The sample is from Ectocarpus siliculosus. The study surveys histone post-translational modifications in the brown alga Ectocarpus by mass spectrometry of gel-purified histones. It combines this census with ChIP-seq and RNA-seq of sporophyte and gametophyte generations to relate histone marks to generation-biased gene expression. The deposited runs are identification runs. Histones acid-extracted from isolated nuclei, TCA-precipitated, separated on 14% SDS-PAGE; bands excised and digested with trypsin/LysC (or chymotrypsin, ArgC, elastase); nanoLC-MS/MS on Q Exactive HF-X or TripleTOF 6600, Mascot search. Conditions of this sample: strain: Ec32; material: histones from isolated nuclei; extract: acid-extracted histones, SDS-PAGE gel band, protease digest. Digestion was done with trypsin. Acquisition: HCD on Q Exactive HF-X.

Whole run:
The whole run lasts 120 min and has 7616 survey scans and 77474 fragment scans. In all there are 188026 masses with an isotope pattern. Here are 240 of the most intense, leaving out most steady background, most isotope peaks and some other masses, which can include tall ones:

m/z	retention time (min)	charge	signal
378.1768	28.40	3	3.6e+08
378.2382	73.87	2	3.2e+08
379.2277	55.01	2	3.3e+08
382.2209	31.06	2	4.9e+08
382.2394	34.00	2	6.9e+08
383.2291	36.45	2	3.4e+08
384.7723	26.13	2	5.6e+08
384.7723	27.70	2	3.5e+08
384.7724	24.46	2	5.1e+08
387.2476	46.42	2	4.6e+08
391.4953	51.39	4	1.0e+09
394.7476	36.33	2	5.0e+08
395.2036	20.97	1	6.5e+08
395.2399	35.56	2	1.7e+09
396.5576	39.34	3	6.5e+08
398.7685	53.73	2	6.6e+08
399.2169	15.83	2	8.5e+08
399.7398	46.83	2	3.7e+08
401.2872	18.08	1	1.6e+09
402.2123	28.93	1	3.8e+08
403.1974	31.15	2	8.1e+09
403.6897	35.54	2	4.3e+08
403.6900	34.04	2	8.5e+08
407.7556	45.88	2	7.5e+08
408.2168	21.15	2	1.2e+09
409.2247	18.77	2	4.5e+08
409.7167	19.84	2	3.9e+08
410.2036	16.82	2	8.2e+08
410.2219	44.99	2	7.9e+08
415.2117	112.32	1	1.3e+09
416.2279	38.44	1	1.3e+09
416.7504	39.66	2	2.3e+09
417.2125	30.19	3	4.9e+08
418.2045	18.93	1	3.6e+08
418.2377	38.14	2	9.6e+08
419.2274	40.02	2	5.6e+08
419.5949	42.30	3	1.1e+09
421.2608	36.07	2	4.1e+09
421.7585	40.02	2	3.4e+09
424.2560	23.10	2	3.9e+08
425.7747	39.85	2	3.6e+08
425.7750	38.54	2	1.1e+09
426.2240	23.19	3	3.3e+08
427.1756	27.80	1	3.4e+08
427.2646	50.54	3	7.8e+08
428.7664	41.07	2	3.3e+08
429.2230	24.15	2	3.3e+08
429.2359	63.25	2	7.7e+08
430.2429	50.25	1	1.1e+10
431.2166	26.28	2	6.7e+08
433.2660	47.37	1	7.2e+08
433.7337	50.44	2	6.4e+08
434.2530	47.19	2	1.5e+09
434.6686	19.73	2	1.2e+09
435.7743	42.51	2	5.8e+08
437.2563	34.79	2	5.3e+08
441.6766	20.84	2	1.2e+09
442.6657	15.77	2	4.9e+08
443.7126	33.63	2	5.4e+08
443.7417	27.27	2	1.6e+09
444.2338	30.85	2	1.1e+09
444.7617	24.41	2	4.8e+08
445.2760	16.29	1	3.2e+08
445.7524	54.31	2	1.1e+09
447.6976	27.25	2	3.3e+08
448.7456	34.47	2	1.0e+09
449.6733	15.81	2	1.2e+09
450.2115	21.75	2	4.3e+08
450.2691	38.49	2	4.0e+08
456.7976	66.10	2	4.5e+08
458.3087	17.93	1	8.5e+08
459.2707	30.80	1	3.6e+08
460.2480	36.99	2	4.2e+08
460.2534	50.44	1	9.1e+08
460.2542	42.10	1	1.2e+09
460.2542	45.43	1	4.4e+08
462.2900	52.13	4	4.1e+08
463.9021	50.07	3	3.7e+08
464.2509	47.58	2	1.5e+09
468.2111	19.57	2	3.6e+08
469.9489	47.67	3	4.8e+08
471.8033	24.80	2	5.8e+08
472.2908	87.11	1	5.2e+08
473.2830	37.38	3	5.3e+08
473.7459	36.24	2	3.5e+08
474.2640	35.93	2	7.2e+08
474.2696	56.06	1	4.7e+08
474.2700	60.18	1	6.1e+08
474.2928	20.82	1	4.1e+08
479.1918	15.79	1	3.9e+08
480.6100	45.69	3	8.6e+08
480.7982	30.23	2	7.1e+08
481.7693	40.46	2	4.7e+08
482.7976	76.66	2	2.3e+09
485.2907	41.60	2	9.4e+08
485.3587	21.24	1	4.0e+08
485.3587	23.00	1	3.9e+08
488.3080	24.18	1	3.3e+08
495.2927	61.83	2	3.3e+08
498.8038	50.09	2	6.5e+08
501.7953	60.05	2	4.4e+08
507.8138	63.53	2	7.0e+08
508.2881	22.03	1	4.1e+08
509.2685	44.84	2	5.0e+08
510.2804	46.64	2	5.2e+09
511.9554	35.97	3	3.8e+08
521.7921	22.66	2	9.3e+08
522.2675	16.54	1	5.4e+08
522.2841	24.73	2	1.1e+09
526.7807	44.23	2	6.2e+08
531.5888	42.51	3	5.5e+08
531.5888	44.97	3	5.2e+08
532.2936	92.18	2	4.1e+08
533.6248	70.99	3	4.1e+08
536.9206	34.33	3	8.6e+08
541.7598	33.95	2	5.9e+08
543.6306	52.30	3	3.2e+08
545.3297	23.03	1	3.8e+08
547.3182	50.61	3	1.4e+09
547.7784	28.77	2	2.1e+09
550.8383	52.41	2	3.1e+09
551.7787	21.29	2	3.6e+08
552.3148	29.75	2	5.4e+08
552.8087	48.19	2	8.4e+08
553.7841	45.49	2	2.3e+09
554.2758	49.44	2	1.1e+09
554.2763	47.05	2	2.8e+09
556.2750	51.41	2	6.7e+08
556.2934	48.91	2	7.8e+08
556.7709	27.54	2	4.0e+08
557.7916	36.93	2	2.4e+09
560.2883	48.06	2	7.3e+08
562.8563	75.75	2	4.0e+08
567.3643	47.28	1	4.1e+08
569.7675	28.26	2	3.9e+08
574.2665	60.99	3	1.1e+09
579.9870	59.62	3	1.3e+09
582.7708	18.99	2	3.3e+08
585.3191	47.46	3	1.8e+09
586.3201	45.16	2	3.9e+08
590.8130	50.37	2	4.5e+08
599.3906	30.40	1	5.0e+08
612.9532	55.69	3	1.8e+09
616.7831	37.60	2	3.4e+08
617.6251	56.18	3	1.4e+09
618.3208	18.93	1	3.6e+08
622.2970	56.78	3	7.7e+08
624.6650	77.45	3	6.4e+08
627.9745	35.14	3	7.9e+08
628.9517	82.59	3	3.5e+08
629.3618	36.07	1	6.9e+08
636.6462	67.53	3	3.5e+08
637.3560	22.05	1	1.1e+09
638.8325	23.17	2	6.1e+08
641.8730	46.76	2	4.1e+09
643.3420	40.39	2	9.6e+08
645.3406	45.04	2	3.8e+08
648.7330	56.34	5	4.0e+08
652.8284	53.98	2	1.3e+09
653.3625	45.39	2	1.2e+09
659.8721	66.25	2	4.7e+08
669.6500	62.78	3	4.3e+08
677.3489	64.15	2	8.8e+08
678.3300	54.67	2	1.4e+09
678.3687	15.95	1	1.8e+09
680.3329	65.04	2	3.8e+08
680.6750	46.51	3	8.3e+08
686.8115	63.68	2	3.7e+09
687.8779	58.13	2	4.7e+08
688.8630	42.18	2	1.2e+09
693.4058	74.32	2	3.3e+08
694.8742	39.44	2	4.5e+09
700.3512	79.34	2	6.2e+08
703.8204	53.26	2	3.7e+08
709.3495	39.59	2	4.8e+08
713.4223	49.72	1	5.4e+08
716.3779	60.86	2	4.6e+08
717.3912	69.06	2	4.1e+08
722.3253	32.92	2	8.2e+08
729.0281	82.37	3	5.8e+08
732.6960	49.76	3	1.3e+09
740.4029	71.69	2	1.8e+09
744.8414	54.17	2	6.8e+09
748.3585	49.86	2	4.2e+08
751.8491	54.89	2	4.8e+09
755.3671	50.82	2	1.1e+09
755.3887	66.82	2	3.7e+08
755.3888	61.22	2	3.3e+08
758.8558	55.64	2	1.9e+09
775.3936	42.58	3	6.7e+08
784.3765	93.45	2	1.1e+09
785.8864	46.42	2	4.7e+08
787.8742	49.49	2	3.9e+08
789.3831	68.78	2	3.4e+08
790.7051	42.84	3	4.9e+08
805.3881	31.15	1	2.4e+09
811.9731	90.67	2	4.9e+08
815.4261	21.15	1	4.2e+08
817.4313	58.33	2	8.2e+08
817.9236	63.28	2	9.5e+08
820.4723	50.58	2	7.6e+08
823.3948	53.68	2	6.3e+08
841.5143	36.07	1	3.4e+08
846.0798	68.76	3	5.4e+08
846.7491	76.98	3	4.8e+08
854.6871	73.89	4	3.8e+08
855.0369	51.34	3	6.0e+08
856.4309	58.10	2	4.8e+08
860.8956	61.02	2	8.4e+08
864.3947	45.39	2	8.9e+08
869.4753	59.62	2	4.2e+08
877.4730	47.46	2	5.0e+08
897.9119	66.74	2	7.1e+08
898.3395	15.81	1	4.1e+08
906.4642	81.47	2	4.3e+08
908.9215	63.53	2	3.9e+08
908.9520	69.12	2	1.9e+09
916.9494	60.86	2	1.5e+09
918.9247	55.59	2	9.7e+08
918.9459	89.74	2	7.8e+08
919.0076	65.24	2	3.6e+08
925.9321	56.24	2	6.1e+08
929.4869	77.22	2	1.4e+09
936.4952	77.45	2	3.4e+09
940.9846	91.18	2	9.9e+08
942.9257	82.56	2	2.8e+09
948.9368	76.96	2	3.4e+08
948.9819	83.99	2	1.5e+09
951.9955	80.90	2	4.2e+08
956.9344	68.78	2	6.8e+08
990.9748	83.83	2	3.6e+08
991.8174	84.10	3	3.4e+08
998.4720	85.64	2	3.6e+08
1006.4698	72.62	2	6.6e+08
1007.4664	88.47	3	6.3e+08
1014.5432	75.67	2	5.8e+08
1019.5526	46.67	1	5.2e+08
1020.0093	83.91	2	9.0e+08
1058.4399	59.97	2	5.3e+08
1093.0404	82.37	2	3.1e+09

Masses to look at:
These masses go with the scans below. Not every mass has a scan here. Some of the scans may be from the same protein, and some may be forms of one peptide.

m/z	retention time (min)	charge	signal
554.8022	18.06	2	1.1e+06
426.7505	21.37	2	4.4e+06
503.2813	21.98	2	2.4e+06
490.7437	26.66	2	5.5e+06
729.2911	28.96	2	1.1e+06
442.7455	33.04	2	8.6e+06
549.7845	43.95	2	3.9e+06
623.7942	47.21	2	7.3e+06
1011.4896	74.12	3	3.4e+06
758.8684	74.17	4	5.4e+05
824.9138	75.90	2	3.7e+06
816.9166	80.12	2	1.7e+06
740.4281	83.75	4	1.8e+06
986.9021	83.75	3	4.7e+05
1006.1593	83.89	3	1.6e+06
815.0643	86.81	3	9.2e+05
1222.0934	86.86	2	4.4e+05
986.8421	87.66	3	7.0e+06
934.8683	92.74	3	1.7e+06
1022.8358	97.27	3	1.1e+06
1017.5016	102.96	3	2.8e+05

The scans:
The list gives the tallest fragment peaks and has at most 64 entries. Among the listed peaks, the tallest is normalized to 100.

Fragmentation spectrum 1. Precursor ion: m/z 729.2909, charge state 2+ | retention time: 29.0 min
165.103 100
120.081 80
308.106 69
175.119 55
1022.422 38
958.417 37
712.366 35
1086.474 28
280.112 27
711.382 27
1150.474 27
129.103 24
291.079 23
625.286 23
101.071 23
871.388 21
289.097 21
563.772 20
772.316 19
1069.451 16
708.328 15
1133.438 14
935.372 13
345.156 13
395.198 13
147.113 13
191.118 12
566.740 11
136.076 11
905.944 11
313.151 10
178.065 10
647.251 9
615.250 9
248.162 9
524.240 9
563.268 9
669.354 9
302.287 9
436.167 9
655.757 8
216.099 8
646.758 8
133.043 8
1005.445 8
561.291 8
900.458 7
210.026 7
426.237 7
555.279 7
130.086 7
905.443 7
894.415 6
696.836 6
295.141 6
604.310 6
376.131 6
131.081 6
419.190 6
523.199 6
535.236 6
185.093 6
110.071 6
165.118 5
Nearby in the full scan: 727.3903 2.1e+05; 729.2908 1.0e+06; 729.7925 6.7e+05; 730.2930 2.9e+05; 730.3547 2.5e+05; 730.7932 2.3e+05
Fragment assignments: {"101.071": "imm. Q", "120.081": "imm. F", "129.103": "y1-H2O", "130.086": "y1-NH3", "133.043": "imm. C(cam)", "136.076": "imm. Y", "147.113": "y1", "248.162": "y2", "280.112": "a2", "308.106": "b2", "313.151": "y5^2", "376.131": "C[Carbamidomethyl]QS internal", "395.198": "y3", "436.167": "b3", "523.199": "b4", "524.240": "y4", "561.291": "y5-CH4SO", "566.740": "y9-H2O^2", "625.286": "y5", "646.758": "y10-H2O^2", "647.251": "y10-NH3^2", "655.757": "y10^2", "708.328": "y6-CH4SO", "772.316": "y6", "871.388": "y7-CH4SO", "935.372": "y7", "958.417": "y8-CH4SO", "1022.422": "y8", "1086.474": "y9-CH4SO", "1133.438": "y9-NH3", "1150.474": "y9"}
Putative peptide: FC[Carbamidomethyl]QSYM[Oxidation]TEM[Oxidation]TK
Conf.: 99%
Alternative assignments: -
Protein: glutamate dehydrogenase (NADP(+)) (GDH1, D8LK56)

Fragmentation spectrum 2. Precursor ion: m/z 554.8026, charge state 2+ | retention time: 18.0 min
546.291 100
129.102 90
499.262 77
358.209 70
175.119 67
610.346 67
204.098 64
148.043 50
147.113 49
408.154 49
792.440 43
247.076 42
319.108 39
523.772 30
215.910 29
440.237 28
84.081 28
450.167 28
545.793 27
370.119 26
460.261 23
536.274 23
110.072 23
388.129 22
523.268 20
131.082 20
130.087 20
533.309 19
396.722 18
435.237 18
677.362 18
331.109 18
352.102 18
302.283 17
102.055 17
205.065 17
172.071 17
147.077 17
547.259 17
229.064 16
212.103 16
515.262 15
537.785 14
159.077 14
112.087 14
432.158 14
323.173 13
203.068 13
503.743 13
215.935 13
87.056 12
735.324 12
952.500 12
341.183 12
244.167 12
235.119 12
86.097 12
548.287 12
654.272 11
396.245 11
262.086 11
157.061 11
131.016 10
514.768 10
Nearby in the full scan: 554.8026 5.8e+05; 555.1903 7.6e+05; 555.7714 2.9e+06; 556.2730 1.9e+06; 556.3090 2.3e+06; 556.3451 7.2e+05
Fragment assignments: {"86.097": "imm. L/I", "87.056": "imm. N", "110.072": "imm. H", "112.087": "imm. R-NH3", "175.119": "y1", "499.262": "b4", "545.793": "precursor-H2O^2", "546.291": "precursor-NH3^2", "610.346": "y5", "952.500": "y8"}
Putative peptide: RINDHVAQR
Conf.: 90%
Alternative assignments: -
Protein: glutamate dehydrogenase (NADP(+)) (GDH1, D8LK56)

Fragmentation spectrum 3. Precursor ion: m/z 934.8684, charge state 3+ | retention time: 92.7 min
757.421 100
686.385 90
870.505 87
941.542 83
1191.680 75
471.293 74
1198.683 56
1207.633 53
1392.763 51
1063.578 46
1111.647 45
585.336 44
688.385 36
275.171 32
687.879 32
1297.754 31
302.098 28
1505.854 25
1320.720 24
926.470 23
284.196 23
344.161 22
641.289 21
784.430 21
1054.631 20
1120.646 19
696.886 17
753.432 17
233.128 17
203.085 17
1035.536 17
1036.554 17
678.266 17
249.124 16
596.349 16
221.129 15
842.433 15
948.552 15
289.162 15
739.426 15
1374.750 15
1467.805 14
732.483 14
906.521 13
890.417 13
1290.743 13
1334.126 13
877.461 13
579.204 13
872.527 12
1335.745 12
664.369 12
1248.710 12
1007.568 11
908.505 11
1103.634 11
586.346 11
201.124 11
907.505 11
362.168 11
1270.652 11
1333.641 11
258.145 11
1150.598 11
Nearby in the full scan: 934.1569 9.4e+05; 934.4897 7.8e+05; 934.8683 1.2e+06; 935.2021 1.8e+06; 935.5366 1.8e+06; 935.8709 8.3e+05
Fragment assignments: {"201.124": "y2-NH3", "258.145": "y3-NH3", "275.171": "y3", "284.196": "b3", "471.293": "y5", "585.336": "y6", "596.349": "b12^2", "686.385": "y7", "687.879": "b15-H2O^2", "688.385": "b15-H2O^2 M+1", "696.886": "b15^2", "753.432": "b16^2", "757.421": "y8", "870.505": "y9", "906.521": "b9", "941.542": "y10", "1007.568": "b10", "1054.631": "y11", "1111.647": "y12", "1120.646": "b11", "1191.680": "b12", "1198.683": "y13", "1248.710": "b13", "1297.754": "y14", "1335.745": "b14", "1374.750": "b15-H2O", "1392.763": "b15", "1505.854": "b16"}
Putative peptide: GLLFAPHVATLAGSGIVSGLALATNPVGAK
Conf.: 99%
Alternative assignments: -
Protein: glutamate dehydrogenase (NADP(+)) (GDH1, D8LK56)

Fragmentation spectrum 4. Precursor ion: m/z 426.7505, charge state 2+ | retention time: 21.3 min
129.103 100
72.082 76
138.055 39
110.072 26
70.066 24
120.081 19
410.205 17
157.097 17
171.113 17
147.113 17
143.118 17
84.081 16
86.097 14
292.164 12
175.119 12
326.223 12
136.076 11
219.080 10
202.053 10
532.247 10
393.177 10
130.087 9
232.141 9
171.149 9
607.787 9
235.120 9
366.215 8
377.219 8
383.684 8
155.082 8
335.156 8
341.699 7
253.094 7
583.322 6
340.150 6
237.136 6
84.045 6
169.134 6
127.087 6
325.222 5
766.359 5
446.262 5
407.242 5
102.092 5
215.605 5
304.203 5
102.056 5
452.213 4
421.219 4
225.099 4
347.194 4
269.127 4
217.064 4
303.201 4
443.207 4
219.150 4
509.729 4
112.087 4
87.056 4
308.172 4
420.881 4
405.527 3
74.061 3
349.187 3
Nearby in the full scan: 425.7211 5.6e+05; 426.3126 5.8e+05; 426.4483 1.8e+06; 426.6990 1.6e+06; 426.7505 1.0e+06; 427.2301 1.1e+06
Fragment assignments: {"72.082": "imm. V", "84.045": "imm. E-H2O", "84.081": "imm. K-NH3", "102.056": "imm. E", "110.072": "imm. H", "129.103": "y1-H2O", "130.087": "y1-NH3", "143.118": "a2", "147.113": "y1", "171.113": "b2", "292.164": "y5^2", "308.172": "AVH internal", "341.699": "y6^2", "347.194": "y3", "377.219": "y7^2", "407.242": "b4", "446.262": "y4", "583.322": "y5"}
Putative peptide: VAVHVAEK
Conf.: 99%
Alternative assignments: -
Protein: glutamate dehydrogenase (NADP(+)) (GDH1, D8LK56)

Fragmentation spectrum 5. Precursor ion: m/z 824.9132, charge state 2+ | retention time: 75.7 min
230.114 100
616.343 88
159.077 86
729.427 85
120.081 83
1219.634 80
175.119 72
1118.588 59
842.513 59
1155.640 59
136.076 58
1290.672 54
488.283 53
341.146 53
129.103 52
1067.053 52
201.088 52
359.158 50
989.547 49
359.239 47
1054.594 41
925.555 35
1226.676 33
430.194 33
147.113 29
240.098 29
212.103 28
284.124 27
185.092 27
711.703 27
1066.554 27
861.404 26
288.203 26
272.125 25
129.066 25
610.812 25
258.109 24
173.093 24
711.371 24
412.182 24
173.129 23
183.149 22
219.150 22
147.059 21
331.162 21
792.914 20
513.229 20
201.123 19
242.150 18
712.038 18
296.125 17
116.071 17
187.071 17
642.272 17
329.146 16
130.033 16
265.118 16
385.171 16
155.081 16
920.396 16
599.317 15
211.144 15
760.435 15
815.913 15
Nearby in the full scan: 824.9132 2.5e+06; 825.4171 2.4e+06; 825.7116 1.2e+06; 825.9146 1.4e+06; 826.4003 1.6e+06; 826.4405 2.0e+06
Fragment assignments: {"129.066": "GA internal", "155.081": "AT-H2O internal", "159.077": "b2", "173.093": "AT internal", "175.119": "y1", "201.088": "AE internal", "212.103": "b3-H2O", "230.114": "b3", "240.098": "QE-H2O internal", "242.150": "LQ internal", "258.109": "QE internal", "272.125": "AEA internal", "288.203": "y2", "329.146": "QEA internal", "331.162": "a4", "341.146": "b4-H2O", "359.158": "b4", "359.239": "y3", "412.182": "b5-H2O", "430.194": "b5", "488.283": "y4", "513.229": "b6-H2O", "599.317": "y5-NH3", "616.343": "y5", "642.272": "b7-H2O", "729.427": "y6", "792.914": "precursor-CH4SO^2", "815.913": "precursor-H2O^2", "842.513": "y7", "920.396": "b9", "989.547": "y8", "1054.594": "y9-CH4SO", "1118.588": "y9", "1155.640": "y10-CH4SO", "1219.634": "y10", "1226.676": "y11-CH4SO", "1290.672": "y11"}
Putative peptide: TGAEATEM[Oxidation]LLQEALR
Conf.: 99%
Alternative assignments: -
Protein: glutamate dehydrogenase (NADP(+)) (GDH1, D8LK56)

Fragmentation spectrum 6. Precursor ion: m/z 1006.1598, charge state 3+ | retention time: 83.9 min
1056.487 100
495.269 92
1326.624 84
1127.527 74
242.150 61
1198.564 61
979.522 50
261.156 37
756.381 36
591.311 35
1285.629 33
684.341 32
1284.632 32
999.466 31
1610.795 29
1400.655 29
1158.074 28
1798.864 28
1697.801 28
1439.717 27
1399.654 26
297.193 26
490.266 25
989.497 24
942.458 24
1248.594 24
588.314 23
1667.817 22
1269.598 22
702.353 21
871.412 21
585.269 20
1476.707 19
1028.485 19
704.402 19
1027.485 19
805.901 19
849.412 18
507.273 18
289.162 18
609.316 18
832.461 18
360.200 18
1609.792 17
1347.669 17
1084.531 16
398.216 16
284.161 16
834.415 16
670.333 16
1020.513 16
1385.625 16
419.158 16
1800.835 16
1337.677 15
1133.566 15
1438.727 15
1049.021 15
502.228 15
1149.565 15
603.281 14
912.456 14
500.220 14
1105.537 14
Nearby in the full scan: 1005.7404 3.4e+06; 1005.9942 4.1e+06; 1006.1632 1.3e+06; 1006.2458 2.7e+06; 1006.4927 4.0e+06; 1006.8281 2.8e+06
Fragment assignments: {"242.150": "b3", "261.156": "y2", "398.216": "y3", "419.158": "GMET internal", "495.269": "y4", "502.228": "b5", "585.269": "b6-H2O", "603.281": "b6", "609.316": "y5", "684.341": "b7-H2O", "702.353": "b7", "756.381": "y6", "849.412": "b8", "871.412": "y7", "999.466": "y9", "1049.021": "y22^2", "1056.487": "y10", "1084.531": "y23^2", "1105.537": "b11", "1127.527": "y11", "1149.565": "y24-NH3^2", "1158.074": "y24^2", "1198.564": "y12", "1269.598": "y13", "1326.624": "y14", "1439.717": "y15", "1697.801": "y18", "1798.864": "y19"}
Putative peptide: ALGMETVFANALTGSNLGAAAGGADFNPHNK
Conf.: 99%
Alternative assignments: -
Protein: glutamate dehydrogenase (NADP(+)) (GDH1, D8LK56)
Likely also present: YDGTVEVDGM[Oxidation]DLILDGQR, charge 2, m/z 1006.47; its peaks: y3 360.200, y5 588.314, y10 1133.566, y11 1248.594, y12 1347.669, y13 1476.707

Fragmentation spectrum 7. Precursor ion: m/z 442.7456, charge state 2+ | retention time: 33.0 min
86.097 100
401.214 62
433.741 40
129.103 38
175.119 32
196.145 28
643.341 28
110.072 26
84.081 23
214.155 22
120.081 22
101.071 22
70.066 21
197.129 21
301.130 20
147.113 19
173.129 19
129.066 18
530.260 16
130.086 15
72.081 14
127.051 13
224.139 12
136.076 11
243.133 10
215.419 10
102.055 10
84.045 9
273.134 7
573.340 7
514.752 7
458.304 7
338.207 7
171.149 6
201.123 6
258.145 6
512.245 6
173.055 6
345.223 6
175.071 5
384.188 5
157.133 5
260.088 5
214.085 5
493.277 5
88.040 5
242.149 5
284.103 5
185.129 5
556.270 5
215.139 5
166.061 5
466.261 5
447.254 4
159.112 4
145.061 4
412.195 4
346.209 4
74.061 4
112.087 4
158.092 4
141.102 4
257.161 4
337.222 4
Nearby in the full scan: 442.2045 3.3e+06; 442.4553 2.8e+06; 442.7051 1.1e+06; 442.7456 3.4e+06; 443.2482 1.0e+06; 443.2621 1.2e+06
Fragment assignments: {"70.066": "imm. P", "84.045": "imm. E-H2O", "86.097": "imm. L/I", "101.071": "a1", "102.055": "imm. E", "112.087": "imm. R-NH3", "158.092": "y1-NH3", "175.119": "y1", "214.155": "a2", "215.139": "LE-CO internal", "224.139": "b2-H2O", "242.149": "b2", "243.133": "LE internal", "337.222": "b3-H2O", "338.207": "b3-NH3", "384.188": "y3-NH3", "401.214": "y3", "433.741": "precursor-H2O^2", "466.261": "b4-H2O", "512.245": "y4-H2O", "530.260": "y4", "643.341": "y5"}
Putative peptide: QLLEPER
Conf.: 98%
Alternative assignments: -
Protein: glutamate dehydrogenase (NADP(+)) (GDH1, D8LK56)

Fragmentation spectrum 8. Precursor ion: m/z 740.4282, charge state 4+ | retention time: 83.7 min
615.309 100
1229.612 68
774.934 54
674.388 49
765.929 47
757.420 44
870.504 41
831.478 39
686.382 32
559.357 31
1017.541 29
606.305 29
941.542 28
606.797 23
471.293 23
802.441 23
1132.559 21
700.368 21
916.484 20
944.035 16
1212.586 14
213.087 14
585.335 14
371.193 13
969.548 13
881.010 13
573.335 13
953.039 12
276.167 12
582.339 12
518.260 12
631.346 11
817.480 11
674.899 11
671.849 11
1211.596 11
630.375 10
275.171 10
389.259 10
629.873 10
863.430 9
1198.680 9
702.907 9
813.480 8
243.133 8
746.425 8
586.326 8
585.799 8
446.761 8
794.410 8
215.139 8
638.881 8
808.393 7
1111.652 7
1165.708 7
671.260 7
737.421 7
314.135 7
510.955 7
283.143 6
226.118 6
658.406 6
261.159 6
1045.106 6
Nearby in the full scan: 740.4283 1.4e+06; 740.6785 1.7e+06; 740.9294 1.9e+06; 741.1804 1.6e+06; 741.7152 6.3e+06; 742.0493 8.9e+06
Compared with scan 3, this peptide measures about 156.10 Da heavier. Shared peaks include that scan's y5, y6, y7, y8, y9, y10, y12 and y13. Moved by the same mass, divided by the ion's charge: scan 3's b15^2 to 774.934 (b16^2 here), b16^2 to 831.478 (b17^2 here).
Fragment assignments: {"215.139": "TL internal", "261.159": "LF internal", "275.171": "y3", "446.761": "b8^2", "471.293": "y5", "573.335": "b11-H2O^2", "582.339": "b11^2", "585.335": "y6", "629.873": "b12-H2O^2", "630.375": "b12-H2O^2 M+1", "638.881": "b12^2", "658.406": "b6", "686.382": "y7", "702.907": "b14^2", "737.421": "b15-H2O^2", "746.425": "b15^2", "757.420": "y8", "765.929": "b16-H2O^2", "774.934": "b16^2", "831.478": "b17^2", "870.504": "y9", "881.010": "b18^2", "941.542": "y10", "944.035": "b20-H2O^2", "953.039": "b20^2", "1045.106": "b22^2", "1111.652": "y12", "1198.680": "y13"}
Putative peptide: RGLLFAPHVATLAGSGIVSGLALATNPVGAK
Conf.: 99%
Alternative assignments: -
Protein: glutamate dehydrogenase (NADP(+)) (GDH1, D8LK56)

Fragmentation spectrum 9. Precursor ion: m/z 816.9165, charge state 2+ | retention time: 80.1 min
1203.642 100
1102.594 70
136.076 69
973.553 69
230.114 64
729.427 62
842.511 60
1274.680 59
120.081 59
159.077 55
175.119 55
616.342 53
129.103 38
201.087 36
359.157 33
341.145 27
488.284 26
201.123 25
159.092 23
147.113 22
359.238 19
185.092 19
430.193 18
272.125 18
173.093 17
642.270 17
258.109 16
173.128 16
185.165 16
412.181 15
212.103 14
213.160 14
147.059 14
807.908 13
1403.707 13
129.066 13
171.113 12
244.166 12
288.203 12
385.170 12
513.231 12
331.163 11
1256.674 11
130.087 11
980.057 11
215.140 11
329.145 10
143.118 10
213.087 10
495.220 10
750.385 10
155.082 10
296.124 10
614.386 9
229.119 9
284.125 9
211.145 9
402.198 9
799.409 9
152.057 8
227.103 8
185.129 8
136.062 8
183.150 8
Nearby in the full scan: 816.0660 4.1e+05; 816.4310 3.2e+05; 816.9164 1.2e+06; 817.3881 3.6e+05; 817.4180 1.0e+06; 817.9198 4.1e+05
Against scan 5, the neutral mass is about 15.99 Da lighter. Shared peaks include that scan's b5, y1, y2, y3, y4, y5, y6 and y7. Moved by the same mass: scan 5's y8 to 973.553, y9 to 1102.594, y10 to 1203.642, y11 to 1274.680.
Fragment assignments: {"129.066": "GA internal", "155.082": "AT-H2O internal", "159.077": "b2", "173.093": "AT internal", "175.119": "y1", "185.129": "AL internal", "201.087": "AE internal", "212.103": "b3-H2O", "230.114": "b3", "258.109": "QE internal", "272.125": "AEA internal", "288.203": "y2", "329.145": "QEA internal", "331.163": "a4", "341.145": "b4-H2O", "359.157": "b4", "359.238": "y3", "402.198": "a5", "412.181": "b5-H2O", "430.193": "b5", "488.284": "y4", "513.231": "b6-H2O", "616.342": "y5", "642.270": "b7-H2O", "729.427": "y6", "807.908": "precursor-H2O^2", "842.511": "y7", "973.553": "y8", "1102.594": "y9", "1203.642": "y10", "1256.674": "y11-H2O", "1274.680": "y11"}
Putative peptide: TGAEATEMLLQEALR
Conf.: 99%
Alternative assignments: -
Protein: glutamate dehydrogenase (NADP(+)) (GDH1, D8LK56)

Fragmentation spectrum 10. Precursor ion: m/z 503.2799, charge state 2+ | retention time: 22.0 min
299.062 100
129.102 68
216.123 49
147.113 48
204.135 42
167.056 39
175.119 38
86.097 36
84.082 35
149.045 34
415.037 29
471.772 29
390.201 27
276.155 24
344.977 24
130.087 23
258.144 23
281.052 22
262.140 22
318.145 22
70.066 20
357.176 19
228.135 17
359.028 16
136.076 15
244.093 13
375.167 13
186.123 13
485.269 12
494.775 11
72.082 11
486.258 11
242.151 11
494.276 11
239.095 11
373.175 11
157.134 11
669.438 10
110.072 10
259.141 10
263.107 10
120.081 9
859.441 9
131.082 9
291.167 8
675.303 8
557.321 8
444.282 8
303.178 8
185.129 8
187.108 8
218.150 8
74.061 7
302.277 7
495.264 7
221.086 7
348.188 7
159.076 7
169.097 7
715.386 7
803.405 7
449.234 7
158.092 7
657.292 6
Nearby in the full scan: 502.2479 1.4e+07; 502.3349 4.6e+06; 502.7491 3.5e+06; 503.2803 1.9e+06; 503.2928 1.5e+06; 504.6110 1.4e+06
Fragment assignments: {"74.061": "imm. T", "84.082": "imm. K-NH3", "86.097": "imm. L/I", "129.102": "y1-H2O", "130.087": "y1-NH3", "147.113": "y1", "186.123": "y2-H2O", "187.108": "y2-NH3", "204.135": "y2", "291.167": "y3", "348.188": "y4", "449.234": "y5", "494.276": "precursor-H2O^2", "494.775": "precursor-H2O^2 M+1", "557.321": "b4", "715.386": "b6", "859.441": "b8"}
Putative peptide: RC[Propionamide]LITGSGK
Conf.: 70%
Alternative assignments: other 30%
Protein: glutamate dehydrogenase (NADP(+)) (GDH1, D8LK56), if the peptide is right

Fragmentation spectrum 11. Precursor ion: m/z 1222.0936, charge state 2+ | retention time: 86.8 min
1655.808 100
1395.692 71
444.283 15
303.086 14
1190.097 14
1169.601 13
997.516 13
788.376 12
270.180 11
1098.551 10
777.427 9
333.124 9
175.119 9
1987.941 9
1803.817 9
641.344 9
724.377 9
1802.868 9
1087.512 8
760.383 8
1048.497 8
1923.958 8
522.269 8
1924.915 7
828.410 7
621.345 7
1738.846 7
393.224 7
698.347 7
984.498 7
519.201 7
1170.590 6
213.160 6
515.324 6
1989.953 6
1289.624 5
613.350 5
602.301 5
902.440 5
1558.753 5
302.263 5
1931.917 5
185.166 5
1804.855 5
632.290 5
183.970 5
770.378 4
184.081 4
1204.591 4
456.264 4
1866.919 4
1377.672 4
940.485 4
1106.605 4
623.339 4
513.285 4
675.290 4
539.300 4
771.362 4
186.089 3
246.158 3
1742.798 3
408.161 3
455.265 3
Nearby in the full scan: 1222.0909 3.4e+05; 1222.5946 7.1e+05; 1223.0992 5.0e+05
Fragment assignments: {"175.119": "y1", "185.166": "VL-CO internal", "186.089": "GGA internal", "213.160": "VL internal", "246.158": "y2", "270.180": "b3", "333.124": "GGAM[Oxidation] internal", "393.224": "y3", "408.161": "M[Oxidation]PY internal", "456.264": "b4", "513.285": "b5", "522.269": "y4", "613.350": "a7", "621.345": "y5", "623.339": "b7-H2O", "641.344": "b7", "698.347": "y13^2", "724.377": "b8-CH4SO", "760.383": "a8", "770.378": "b8-H2O", "771.362": "y14-NH3^2", "777.427": "y7", "788.376": "b8", "828.410": "y15^2", "940.485": "y8", "984.498": "b10-CH4SO", "997.516": "y9", "1048.497": "b10", "1087.512": "y20^2", "1098.551": "y10", "1169.601": "y11", "1190.097": "precursor-CH4SO^2", "1377.672": "y13-H2O", "1395.692": "y13", "1558.753": "y14", "1655.808": "y15", "1738.846": "y16-CH4SO", "1802.868": "y16", "1804.855": "b18-H2O", "1866.919": "y18-CH4SO", "1987.941": "y19"}
Putative peptide: GVLWGGAM[Oxidation]PYPEATGYGVVEFAR
Conf.: 99%
Alternative assignments: -
Protein: glutamate dehydrogenase (NADP(+)) (GDH1, D8LK56)

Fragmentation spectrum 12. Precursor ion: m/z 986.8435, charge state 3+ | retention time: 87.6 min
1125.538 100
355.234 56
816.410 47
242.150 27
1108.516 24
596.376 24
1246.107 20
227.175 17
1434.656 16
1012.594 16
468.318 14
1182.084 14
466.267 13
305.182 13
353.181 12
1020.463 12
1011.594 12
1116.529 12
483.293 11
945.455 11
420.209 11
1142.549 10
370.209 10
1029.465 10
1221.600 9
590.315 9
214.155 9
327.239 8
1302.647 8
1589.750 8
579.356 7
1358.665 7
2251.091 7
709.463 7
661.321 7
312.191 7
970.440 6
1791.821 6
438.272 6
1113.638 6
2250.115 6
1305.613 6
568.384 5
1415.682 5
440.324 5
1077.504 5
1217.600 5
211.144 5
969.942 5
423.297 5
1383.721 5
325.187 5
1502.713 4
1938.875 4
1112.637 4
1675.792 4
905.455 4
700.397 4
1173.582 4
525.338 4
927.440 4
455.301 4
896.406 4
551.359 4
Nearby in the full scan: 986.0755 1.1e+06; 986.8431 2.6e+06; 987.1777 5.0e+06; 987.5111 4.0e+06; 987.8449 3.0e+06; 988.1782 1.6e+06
Fragment assignments: {"211.144": "IP internal", "214.155": "LQ-CO internal", "227.175": "b2", "242.150": "LQ internal", "305.182": "y3", "312.191": "PLT internal", "327.239": "a3", "355.234": "b3", "370.209": "QLGA internal", "420.209": "y4", "440.324": "a4", "468.318": "b4", "525.338": "b5", "568.384": "a6", "579.356": "b6-NH3", "590.315": "y6", "596.376": "b6", "661.321": "PLTFSD internal", "709.463": "b7", "816.410": "y8", "896.406": "y17^2", "927.440": "y9-H2O", "945.455": "y9", "969.942": "y18^2", "970.440": "y18^2 M+1", "1020.463": "y19^2", "1108.516": "y10", "1116.529": "y21-H2O^2", "1125.538": "y21^2", "1182.084": "y22^2", "1217.600": "y23^2", "1221.600": "y11", "1246.107": "y24^2", "1302.647": "y25^2", "1358.665": "y12", "1415.682": "y13", "1502.713": "y14", "1589.750": "y15", "1791.821": "y17", "1938.875": "y18"}
Putative peptide: LLQLGAIPLTFSDSSGHIYEPEGIDSAK
Conf.: 99%
Alternative assignments: -
Protein: glutamate dehydrogenase (NADP(+)) (GDH1, D8LK56)

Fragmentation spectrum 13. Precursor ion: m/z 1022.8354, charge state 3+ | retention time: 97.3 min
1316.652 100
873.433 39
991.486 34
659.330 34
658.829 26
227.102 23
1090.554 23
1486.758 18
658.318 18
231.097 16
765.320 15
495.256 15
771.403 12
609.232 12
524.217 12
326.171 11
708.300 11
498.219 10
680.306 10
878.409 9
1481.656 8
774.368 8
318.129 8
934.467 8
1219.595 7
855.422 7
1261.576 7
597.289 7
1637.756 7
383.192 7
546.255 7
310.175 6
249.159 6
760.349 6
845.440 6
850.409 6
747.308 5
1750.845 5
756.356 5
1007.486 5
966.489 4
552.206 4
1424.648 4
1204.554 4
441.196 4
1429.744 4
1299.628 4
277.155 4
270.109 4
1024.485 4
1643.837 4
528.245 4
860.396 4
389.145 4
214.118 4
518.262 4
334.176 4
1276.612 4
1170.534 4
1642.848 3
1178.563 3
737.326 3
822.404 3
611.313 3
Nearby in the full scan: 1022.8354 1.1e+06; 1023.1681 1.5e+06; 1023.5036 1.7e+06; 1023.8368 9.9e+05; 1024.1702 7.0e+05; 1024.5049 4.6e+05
Fragment assignments: {"214.118": "GVG internal", "227.102": "PE internal", "249.159": "a2", "270.109": "GPD internal", "277.155": "b2", "310.175": "y2", "326.171": "PDL internal", "334.176": "b3", "383.192": "IGPD internal", "389.145": "PSM[Oxidation]G internal", "441.196": "PDLD internal", "495.256": "y4", "518.262": "a5", "528.245": "b5-H2O", "546.255": "b5", "609.232": "PSM[Oxidation]GYG internal", "658.318": "y5", "658.829": "y11^2", "659.330": "y11^2 M+1", "756.356": "b7-H2O", "771.403": "y6", "774.368": "b7", "845.440": "a8", "855.422": "b8-H2O", "873.433": "b8", "934.467": "y7", "991.486": "y8", "1090.554": "y9", "1204.554": "b11", "1219.595": "y10", "1261.576": "b12", "1299.628": "y11-NH3", "1316.652": "y11", "1424.648": "b13", "1429.744": "y12", "1481.656": "b14", "1486.758": "y13", "1637.756": "b16", "1642.848": "y15", "1643.837": "y15 M+1", "1750.845": "b17"}
Putative peptide: YIGPDLDVPSM[Oxidation]GYGVGLPEVGYLYGQYK
Conf.: 99%
Alternative assignments: -
Protein: glutamate dehydrogenase (NADP(+)) (GDH1, D8LK56)

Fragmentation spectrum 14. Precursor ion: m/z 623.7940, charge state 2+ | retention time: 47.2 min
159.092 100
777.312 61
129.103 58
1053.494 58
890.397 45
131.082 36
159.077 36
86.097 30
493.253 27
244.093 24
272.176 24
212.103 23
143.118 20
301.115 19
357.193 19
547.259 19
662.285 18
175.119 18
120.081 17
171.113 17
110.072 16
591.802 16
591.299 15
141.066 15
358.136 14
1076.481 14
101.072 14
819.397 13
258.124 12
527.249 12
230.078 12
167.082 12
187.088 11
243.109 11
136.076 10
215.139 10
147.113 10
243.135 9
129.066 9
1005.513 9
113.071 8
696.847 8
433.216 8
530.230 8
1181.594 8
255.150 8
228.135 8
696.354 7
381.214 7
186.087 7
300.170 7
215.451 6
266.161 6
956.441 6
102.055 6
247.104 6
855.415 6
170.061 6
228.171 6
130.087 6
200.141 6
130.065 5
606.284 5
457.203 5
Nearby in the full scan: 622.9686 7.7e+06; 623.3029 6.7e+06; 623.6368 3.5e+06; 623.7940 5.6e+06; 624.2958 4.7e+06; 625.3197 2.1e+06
Fragment assignments: {"86.097": "imm. L/I", "143.118": "a2", "159.092": "imm. W", "171.113": "b2", "175.119": "y1", "357.193": "b3", "433.216": "y4", "530.230": "y5-NH3", "547.259": "y5", "662.285": "y6", "777.312": "y7", "890.397": "y8", "1076.481": "y9"}
Putative peptide: VAWLDDNGNSR
Conf.: 99%
Alternative assignments: -
Protein: glutamate dehydrogenase (NADP(+)) (GDH1, D8LK56)

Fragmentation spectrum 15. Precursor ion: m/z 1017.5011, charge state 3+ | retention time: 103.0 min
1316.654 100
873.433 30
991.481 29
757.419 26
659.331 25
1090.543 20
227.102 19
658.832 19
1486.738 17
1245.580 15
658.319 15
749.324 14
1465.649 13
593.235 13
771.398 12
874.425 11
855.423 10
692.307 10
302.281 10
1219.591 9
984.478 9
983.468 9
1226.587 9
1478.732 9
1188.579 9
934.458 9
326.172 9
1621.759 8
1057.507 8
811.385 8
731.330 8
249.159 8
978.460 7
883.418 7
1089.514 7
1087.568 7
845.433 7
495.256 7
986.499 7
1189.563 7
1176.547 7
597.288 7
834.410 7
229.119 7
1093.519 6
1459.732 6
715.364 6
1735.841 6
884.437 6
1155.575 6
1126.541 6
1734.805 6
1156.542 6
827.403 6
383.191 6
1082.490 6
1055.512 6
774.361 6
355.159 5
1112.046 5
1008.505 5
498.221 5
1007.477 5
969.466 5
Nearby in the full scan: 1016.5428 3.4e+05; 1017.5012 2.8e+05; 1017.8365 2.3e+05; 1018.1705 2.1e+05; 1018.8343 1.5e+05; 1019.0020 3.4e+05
Against scan 13, the neutral mass is about 16.00 Da lighter. Shared peaks include scan 13's y6, y7, y8, y9, y10, y11, y11^2 and y13. Shifted by that mass: that scan's b12 to 1245.580, b14 to 1465.649, b16 to 1621.759, b17 to 1734.805.
Fragment assignments: {"227.102": "PE internal", "229.119": "DL internal", "249.159": "a2", "326.172": "PDL internal", "383.191": "IGPD internal", "495.256": "y4", "593.235": "PSMGYG internal", "658.319": "y5", "658.832": "y11^2", "659.331": "b6", "715.364": "y12^2", "771.398": "y6", "774.361": "b7", "845.433": "a8", "855.423": "b8-H2O", "873.433": "b8", "934.458": "y7", "991.481": "y8", "1057.507": "b10", "1089.514": "y20^2", "1090.543": "y9", "1188.579": "b11", "1219.591": "y10", "1245.580": "b12", "1316.654": "y11", "1465.649": "b14", "1486.738": "y13", "1621.759": "b16", "1734.805": "b17"}
Putative peptide: YIGPDLDVPSMGYGVGLPEVGYLYGQYK
Conf.: 99%
Alternative assignments: -
Protein: glutamate dehydrogenase (NADP(+)) (GDH1, D8LK56)

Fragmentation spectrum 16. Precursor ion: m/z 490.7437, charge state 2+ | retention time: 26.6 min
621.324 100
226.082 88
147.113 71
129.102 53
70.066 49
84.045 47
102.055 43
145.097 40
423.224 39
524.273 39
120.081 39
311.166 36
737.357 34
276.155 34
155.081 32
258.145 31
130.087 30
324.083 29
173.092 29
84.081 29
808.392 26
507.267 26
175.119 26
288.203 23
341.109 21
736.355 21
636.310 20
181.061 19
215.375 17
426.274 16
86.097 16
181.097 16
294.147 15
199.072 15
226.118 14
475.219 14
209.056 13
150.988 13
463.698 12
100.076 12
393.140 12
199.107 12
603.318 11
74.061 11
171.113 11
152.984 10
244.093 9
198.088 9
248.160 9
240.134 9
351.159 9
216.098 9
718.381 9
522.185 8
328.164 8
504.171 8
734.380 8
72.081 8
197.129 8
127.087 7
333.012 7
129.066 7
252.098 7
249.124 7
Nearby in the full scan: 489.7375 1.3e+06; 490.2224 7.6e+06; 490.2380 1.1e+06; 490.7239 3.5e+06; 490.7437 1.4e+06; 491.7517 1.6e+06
Fragment assignments: {"74.061": "imm. T", "84.045": "imm. E-H2O", "102.055": "imm. E", "120.081": "imm. F", "145.097": "a2", "155.081": "b2-H2O", "173.092": "b2", "175.119": "y1", "226.118": "b3-H2O", "507.267": "y4", "636.310": "y5", "737.357": "y6", "808.392": "y7"}
Putative peptide: ATATEFNAR
Conf.: 99%
Alternative assignments: -
Protein: glutamate dehydrogenase (NADP(+)) (GDH1, D8LK56)

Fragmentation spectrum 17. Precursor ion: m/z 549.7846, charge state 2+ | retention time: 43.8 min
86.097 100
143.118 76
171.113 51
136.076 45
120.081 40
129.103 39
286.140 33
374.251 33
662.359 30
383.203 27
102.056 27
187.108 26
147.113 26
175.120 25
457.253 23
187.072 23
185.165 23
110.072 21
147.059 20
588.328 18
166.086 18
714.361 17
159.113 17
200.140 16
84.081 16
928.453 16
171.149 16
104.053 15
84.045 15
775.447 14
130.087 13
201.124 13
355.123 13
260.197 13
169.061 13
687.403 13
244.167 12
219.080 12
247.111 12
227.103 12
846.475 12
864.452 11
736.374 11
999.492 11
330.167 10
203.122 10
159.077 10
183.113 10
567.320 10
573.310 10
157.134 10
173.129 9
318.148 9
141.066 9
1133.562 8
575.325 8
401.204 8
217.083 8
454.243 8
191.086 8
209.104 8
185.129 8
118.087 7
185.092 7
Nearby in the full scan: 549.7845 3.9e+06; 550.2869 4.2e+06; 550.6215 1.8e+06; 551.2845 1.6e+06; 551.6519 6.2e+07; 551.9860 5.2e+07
Fragment assignments: {"86.097": "imm. L/I", "104.053": "imm. M", "110.072": "imm. H", "118.087": "y1", "143.118": "a2", "171.113": "b2", "286.140": "b3", "383.203": "y4", "454.243": "y5", "567.320": "y6", "714.361": "y7", "864.452": "y9-CH4SO", "928.453": "y9", "999.492": "y10"}
Putative peptide: VADVM[Oxidation]LAHGAV
Conf.: 99%
Alternative assignments: -
Protein: glutamate dehydrogenase (NADP(+)) (GDH1, D8LK56)

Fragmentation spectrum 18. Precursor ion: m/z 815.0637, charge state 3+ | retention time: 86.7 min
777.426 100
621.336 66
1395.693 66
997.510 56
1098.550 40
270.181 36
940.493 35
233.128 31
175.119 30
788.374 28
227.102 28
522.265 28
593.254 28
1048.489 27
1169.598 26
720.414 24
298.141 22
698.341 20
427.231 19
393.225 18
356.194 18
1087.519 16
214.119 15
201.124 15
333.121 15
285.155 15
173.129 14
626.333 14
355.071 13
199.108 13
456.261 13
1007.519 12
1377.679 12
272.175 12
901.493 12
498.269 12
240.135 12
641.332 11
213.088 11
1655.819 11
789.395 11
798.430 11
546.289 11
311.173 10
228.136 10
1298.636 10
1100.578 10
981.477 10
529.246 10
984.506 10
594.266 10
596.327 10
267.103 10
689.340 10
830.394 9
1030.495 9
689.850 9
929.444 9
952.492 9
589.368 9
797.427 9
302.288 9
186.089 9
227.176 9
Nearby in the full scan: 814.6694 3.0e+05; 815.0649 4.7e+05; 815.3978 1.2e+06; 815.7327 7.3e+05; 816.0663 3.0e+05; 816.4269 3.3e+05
The same neutral mass as scan 11, in a different charge state and at about the same time. The peaks in common include that scan's y8, y9, y10, y11, y13, y13^2, y15 and y20^2.
Fragment assignments: {"175.119": "y1", "186.089": "GGA internal", "199.108": "PE-CO internal", "227.102": "PE internal", "270.181": "b3", "298.141": "PEA internal", "311.173": "y5^2", "333.121": "GGAM[Oxidation] internal", "393.225": "y3", "456.261": "b4", "522.265": "y4", "621.336": "y5", "641.332": "b7", "689.340": "y13-H2O^2", "698.341": "y13^2", "720.414": "y6", "777.426": "y7", "788.374": "b8", "940.493": "y8", "997.510": "y9", "1030.495": "b10-H2O", "1048.489": "b10", "1087.519": "y20^2", "1098.550": "y10", "1169.598": "y11", "1298.636": "y12", "1377.679": "y13-H2O", "1395.693": "y13", "1655.819": "y15"}
Putative peptide: GVLWGGAM[Oxidation]PYPEATGYGVVEFAR
Conf.: 99%
Alternative assignments: -
Protein: glutamate dehydrogenase (NADP(+)) (GDH1, D8LK56)

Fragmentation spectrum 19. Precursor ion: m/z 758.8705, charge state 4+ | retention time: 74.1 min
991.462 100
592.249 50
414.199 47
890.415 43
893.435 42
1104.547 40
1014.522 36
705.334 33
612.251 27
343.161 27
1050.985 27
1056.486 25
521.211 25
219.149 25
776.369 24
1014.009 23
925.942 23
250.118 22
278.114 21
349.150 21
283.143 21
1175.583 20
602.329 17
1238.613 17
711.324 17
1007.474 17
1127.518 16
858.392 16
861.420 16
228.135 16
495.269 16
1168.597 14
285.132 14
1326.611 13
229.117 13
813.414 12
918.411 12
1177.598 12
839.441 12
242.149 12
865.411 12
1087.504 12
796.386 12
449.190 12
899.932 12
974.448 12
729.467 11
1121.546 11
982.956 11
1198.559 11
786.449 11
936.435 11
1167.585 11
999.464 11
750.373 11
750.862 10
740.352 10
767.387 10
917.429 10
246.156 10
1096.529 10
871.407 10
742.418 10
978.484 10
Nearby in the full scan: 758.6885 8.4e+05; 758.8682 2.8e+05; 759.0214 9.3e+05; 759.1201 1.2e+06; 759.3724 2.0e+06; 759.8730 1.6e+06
Relative to scan 6, the neutral mass is about 16.00 Da heavier. Recurring here: scan 6's b3, y4, y7, y9, y10, y11, y12 and y14. Shifted by that mass: that scan's b8 to 865.411, b11 to 1121.546.
Fragment assignments: {"242.149": "b3", "495.269": "y4", "865.411": "b8", "871.407": "y7", "899.932": "y19^2", "936.435": "b9", "999.464": "y9", "1056.486": "y10", "1121.546": "b11", "1127.518": "y11", "1198.559": "y12", "1326.611": "y14"}
Putative peptide: ALGM[Oxidation]ETVFANALTGSNLGAAAGGADFNPHNK
Conf.: 90%
Alternative assignments: -
Protein: glutamate dehydrogenase (NADP(+)) (GDH1, D8LK56)

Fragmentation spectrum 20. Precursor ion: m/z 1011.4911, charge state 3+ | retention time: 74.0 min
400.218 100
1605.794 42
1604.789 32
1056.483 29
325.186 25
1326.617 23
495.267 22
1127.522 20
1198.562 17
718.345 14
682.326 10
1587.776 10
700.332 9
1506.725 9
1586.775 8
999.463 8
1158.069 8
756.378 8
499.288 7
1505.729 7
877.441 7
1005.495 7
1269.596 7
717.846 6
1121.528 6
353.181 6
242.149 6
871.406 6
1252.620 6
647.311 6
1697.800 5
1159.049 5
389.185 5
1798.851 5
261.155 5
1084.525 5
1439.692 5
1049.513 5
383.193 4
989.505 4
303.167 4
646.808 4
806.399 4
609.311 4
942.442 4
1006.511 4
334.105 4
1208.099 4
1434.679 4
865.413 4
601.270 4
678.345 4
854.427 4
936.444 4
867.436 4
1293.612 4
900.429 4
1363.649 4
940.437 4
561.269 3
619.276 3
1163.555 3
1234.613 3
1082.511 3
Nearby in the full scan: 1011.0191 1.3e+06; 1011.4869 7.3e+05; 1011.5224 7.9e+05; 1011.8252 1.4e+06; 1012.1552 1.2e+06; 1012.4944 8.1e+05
Same neutral mass as scan 19, at another charge and at about the same time. The peaks in common include that scan's b11, y4, y7, y9, y10, y11, y12 and y14.
Fragment assignments: {"242.149": "b3", "261.155": "y2", "325.186": "b4-CH4SO", "334.105": "GM[Oxidation]E internal", "389.185": "b4", "400.218": "NALT internal", "495.267": "y4", "601.270": "b6-H2O", "609.311": "y5", "619.276": "b6", "700.332": "b7-H2O", "718.345": "b7", "756.378": "y6", "865.413": "b8", "871.406": "y7", "936.444": "b9", "942.442": "y8", "999.463": "y9", "1005.495": "precursor-H2O^3", "1056.483": "y10", "1084.525": "y23^2", "1121.528": "b11", "1127.522": "y11", "1158.069": "y24^2", "1198.562": "y12", "1234.613": "b12", "1269.596": "y13", "1326.617": "y14", "1434.679": "b30-H2O^2", "1439.692": "y15", "1697.800": "y18", "1798.851": "y19"}
Putative peptide: ALGM[Oxidation]ETVFANALTGSNLGAAAGGADFNPHNK
Conf.: 99%
Alternative assignments: -
Protein: glutamate dehydrogenase (NADP(+)) (GDH1, D8LK56)

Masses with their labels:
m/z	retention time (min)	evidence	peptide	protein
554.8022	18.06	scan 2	RINDHVAQR	GDH1
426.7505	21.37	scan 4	VAVHVAEK	GDH1
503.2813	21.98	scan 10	RC[Propionamide]LITGSGK (uncertain)	GDH1, if the peptide is right
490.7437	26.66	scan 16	ATATEFNAR	GDH1
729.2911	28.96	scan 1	FC[Carbamidomethyl]QSYM[Oxidation]TEM[Oxidation]TK	GDH1
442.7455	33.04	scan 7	QLLEPER	GDH1
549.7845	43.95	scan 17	VADVM[Oxidation]LAHGAV	GDH1
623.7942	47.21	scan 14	VAWLDDNGNSR	GDH1
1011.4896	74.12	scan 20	ALGM[Oxidation]ETVFANALTGSNLGAAAGGADFNPHNK	GDH1
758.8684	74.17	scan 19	ALGM[Oxidation]ETVFANALTGSNLGAAAGGADFNPHNK	GDH1
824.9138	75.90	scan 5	TGAEATEM[Oxidation]LLQEALR	GDH1
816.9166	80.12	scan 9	TGAEATEMLLQEALR	GDH1
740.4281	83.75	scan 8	RGLLFAPHVATLAGSGIVSGLALATNPVGAK	GDH1
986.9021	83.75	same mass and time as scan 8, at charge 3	RGLLFAPHVATLAGSGIVSGLALATNPVGAK	GDH1
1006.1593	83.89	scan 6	ALGMETVFANALTGSNLGAAAGGADFNPHNK	GDH1
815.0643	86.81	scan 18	GVLWGGAM[Oxidation]PYPEATGYGVVEFAR	GDH1
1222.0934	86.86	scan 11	GVLWGGAM[Oxidation]PYPEATGYGVVEFAR	GDH1
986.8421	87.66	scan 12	LLQLGAIPLTFSDSSGHIYEPEGIDSAK	GDH1
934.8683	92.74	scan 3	GLLFAPHVATLAGSGIVSGLALATNPVGAK	GDH1
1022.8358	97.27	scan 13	YIGPDLDVPSM[Oxidation]GYGVGLPEVGYLYGQYK	GDH1
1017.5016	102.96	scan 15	YIGPDLDVPSMGYGVGLPEVGYLYGQYK	GDH1

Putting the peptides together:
- Scans 1, 2, 3, 4, 5, 6, 7, 8, 9, 11, 12, 13, 14, 15, 16, 17, 18, 19 and 20: 14 peptides of glutamate dehydrogenase (NADP(+)) (GDH1, D8LK56). These scans cover residues 87-101, 136-142, 148-158, 191-221, 229-276, 279-301, 324-359, 444-474, 494-502 and 517-527 of its 527 residues. Scan 10 may belong here too.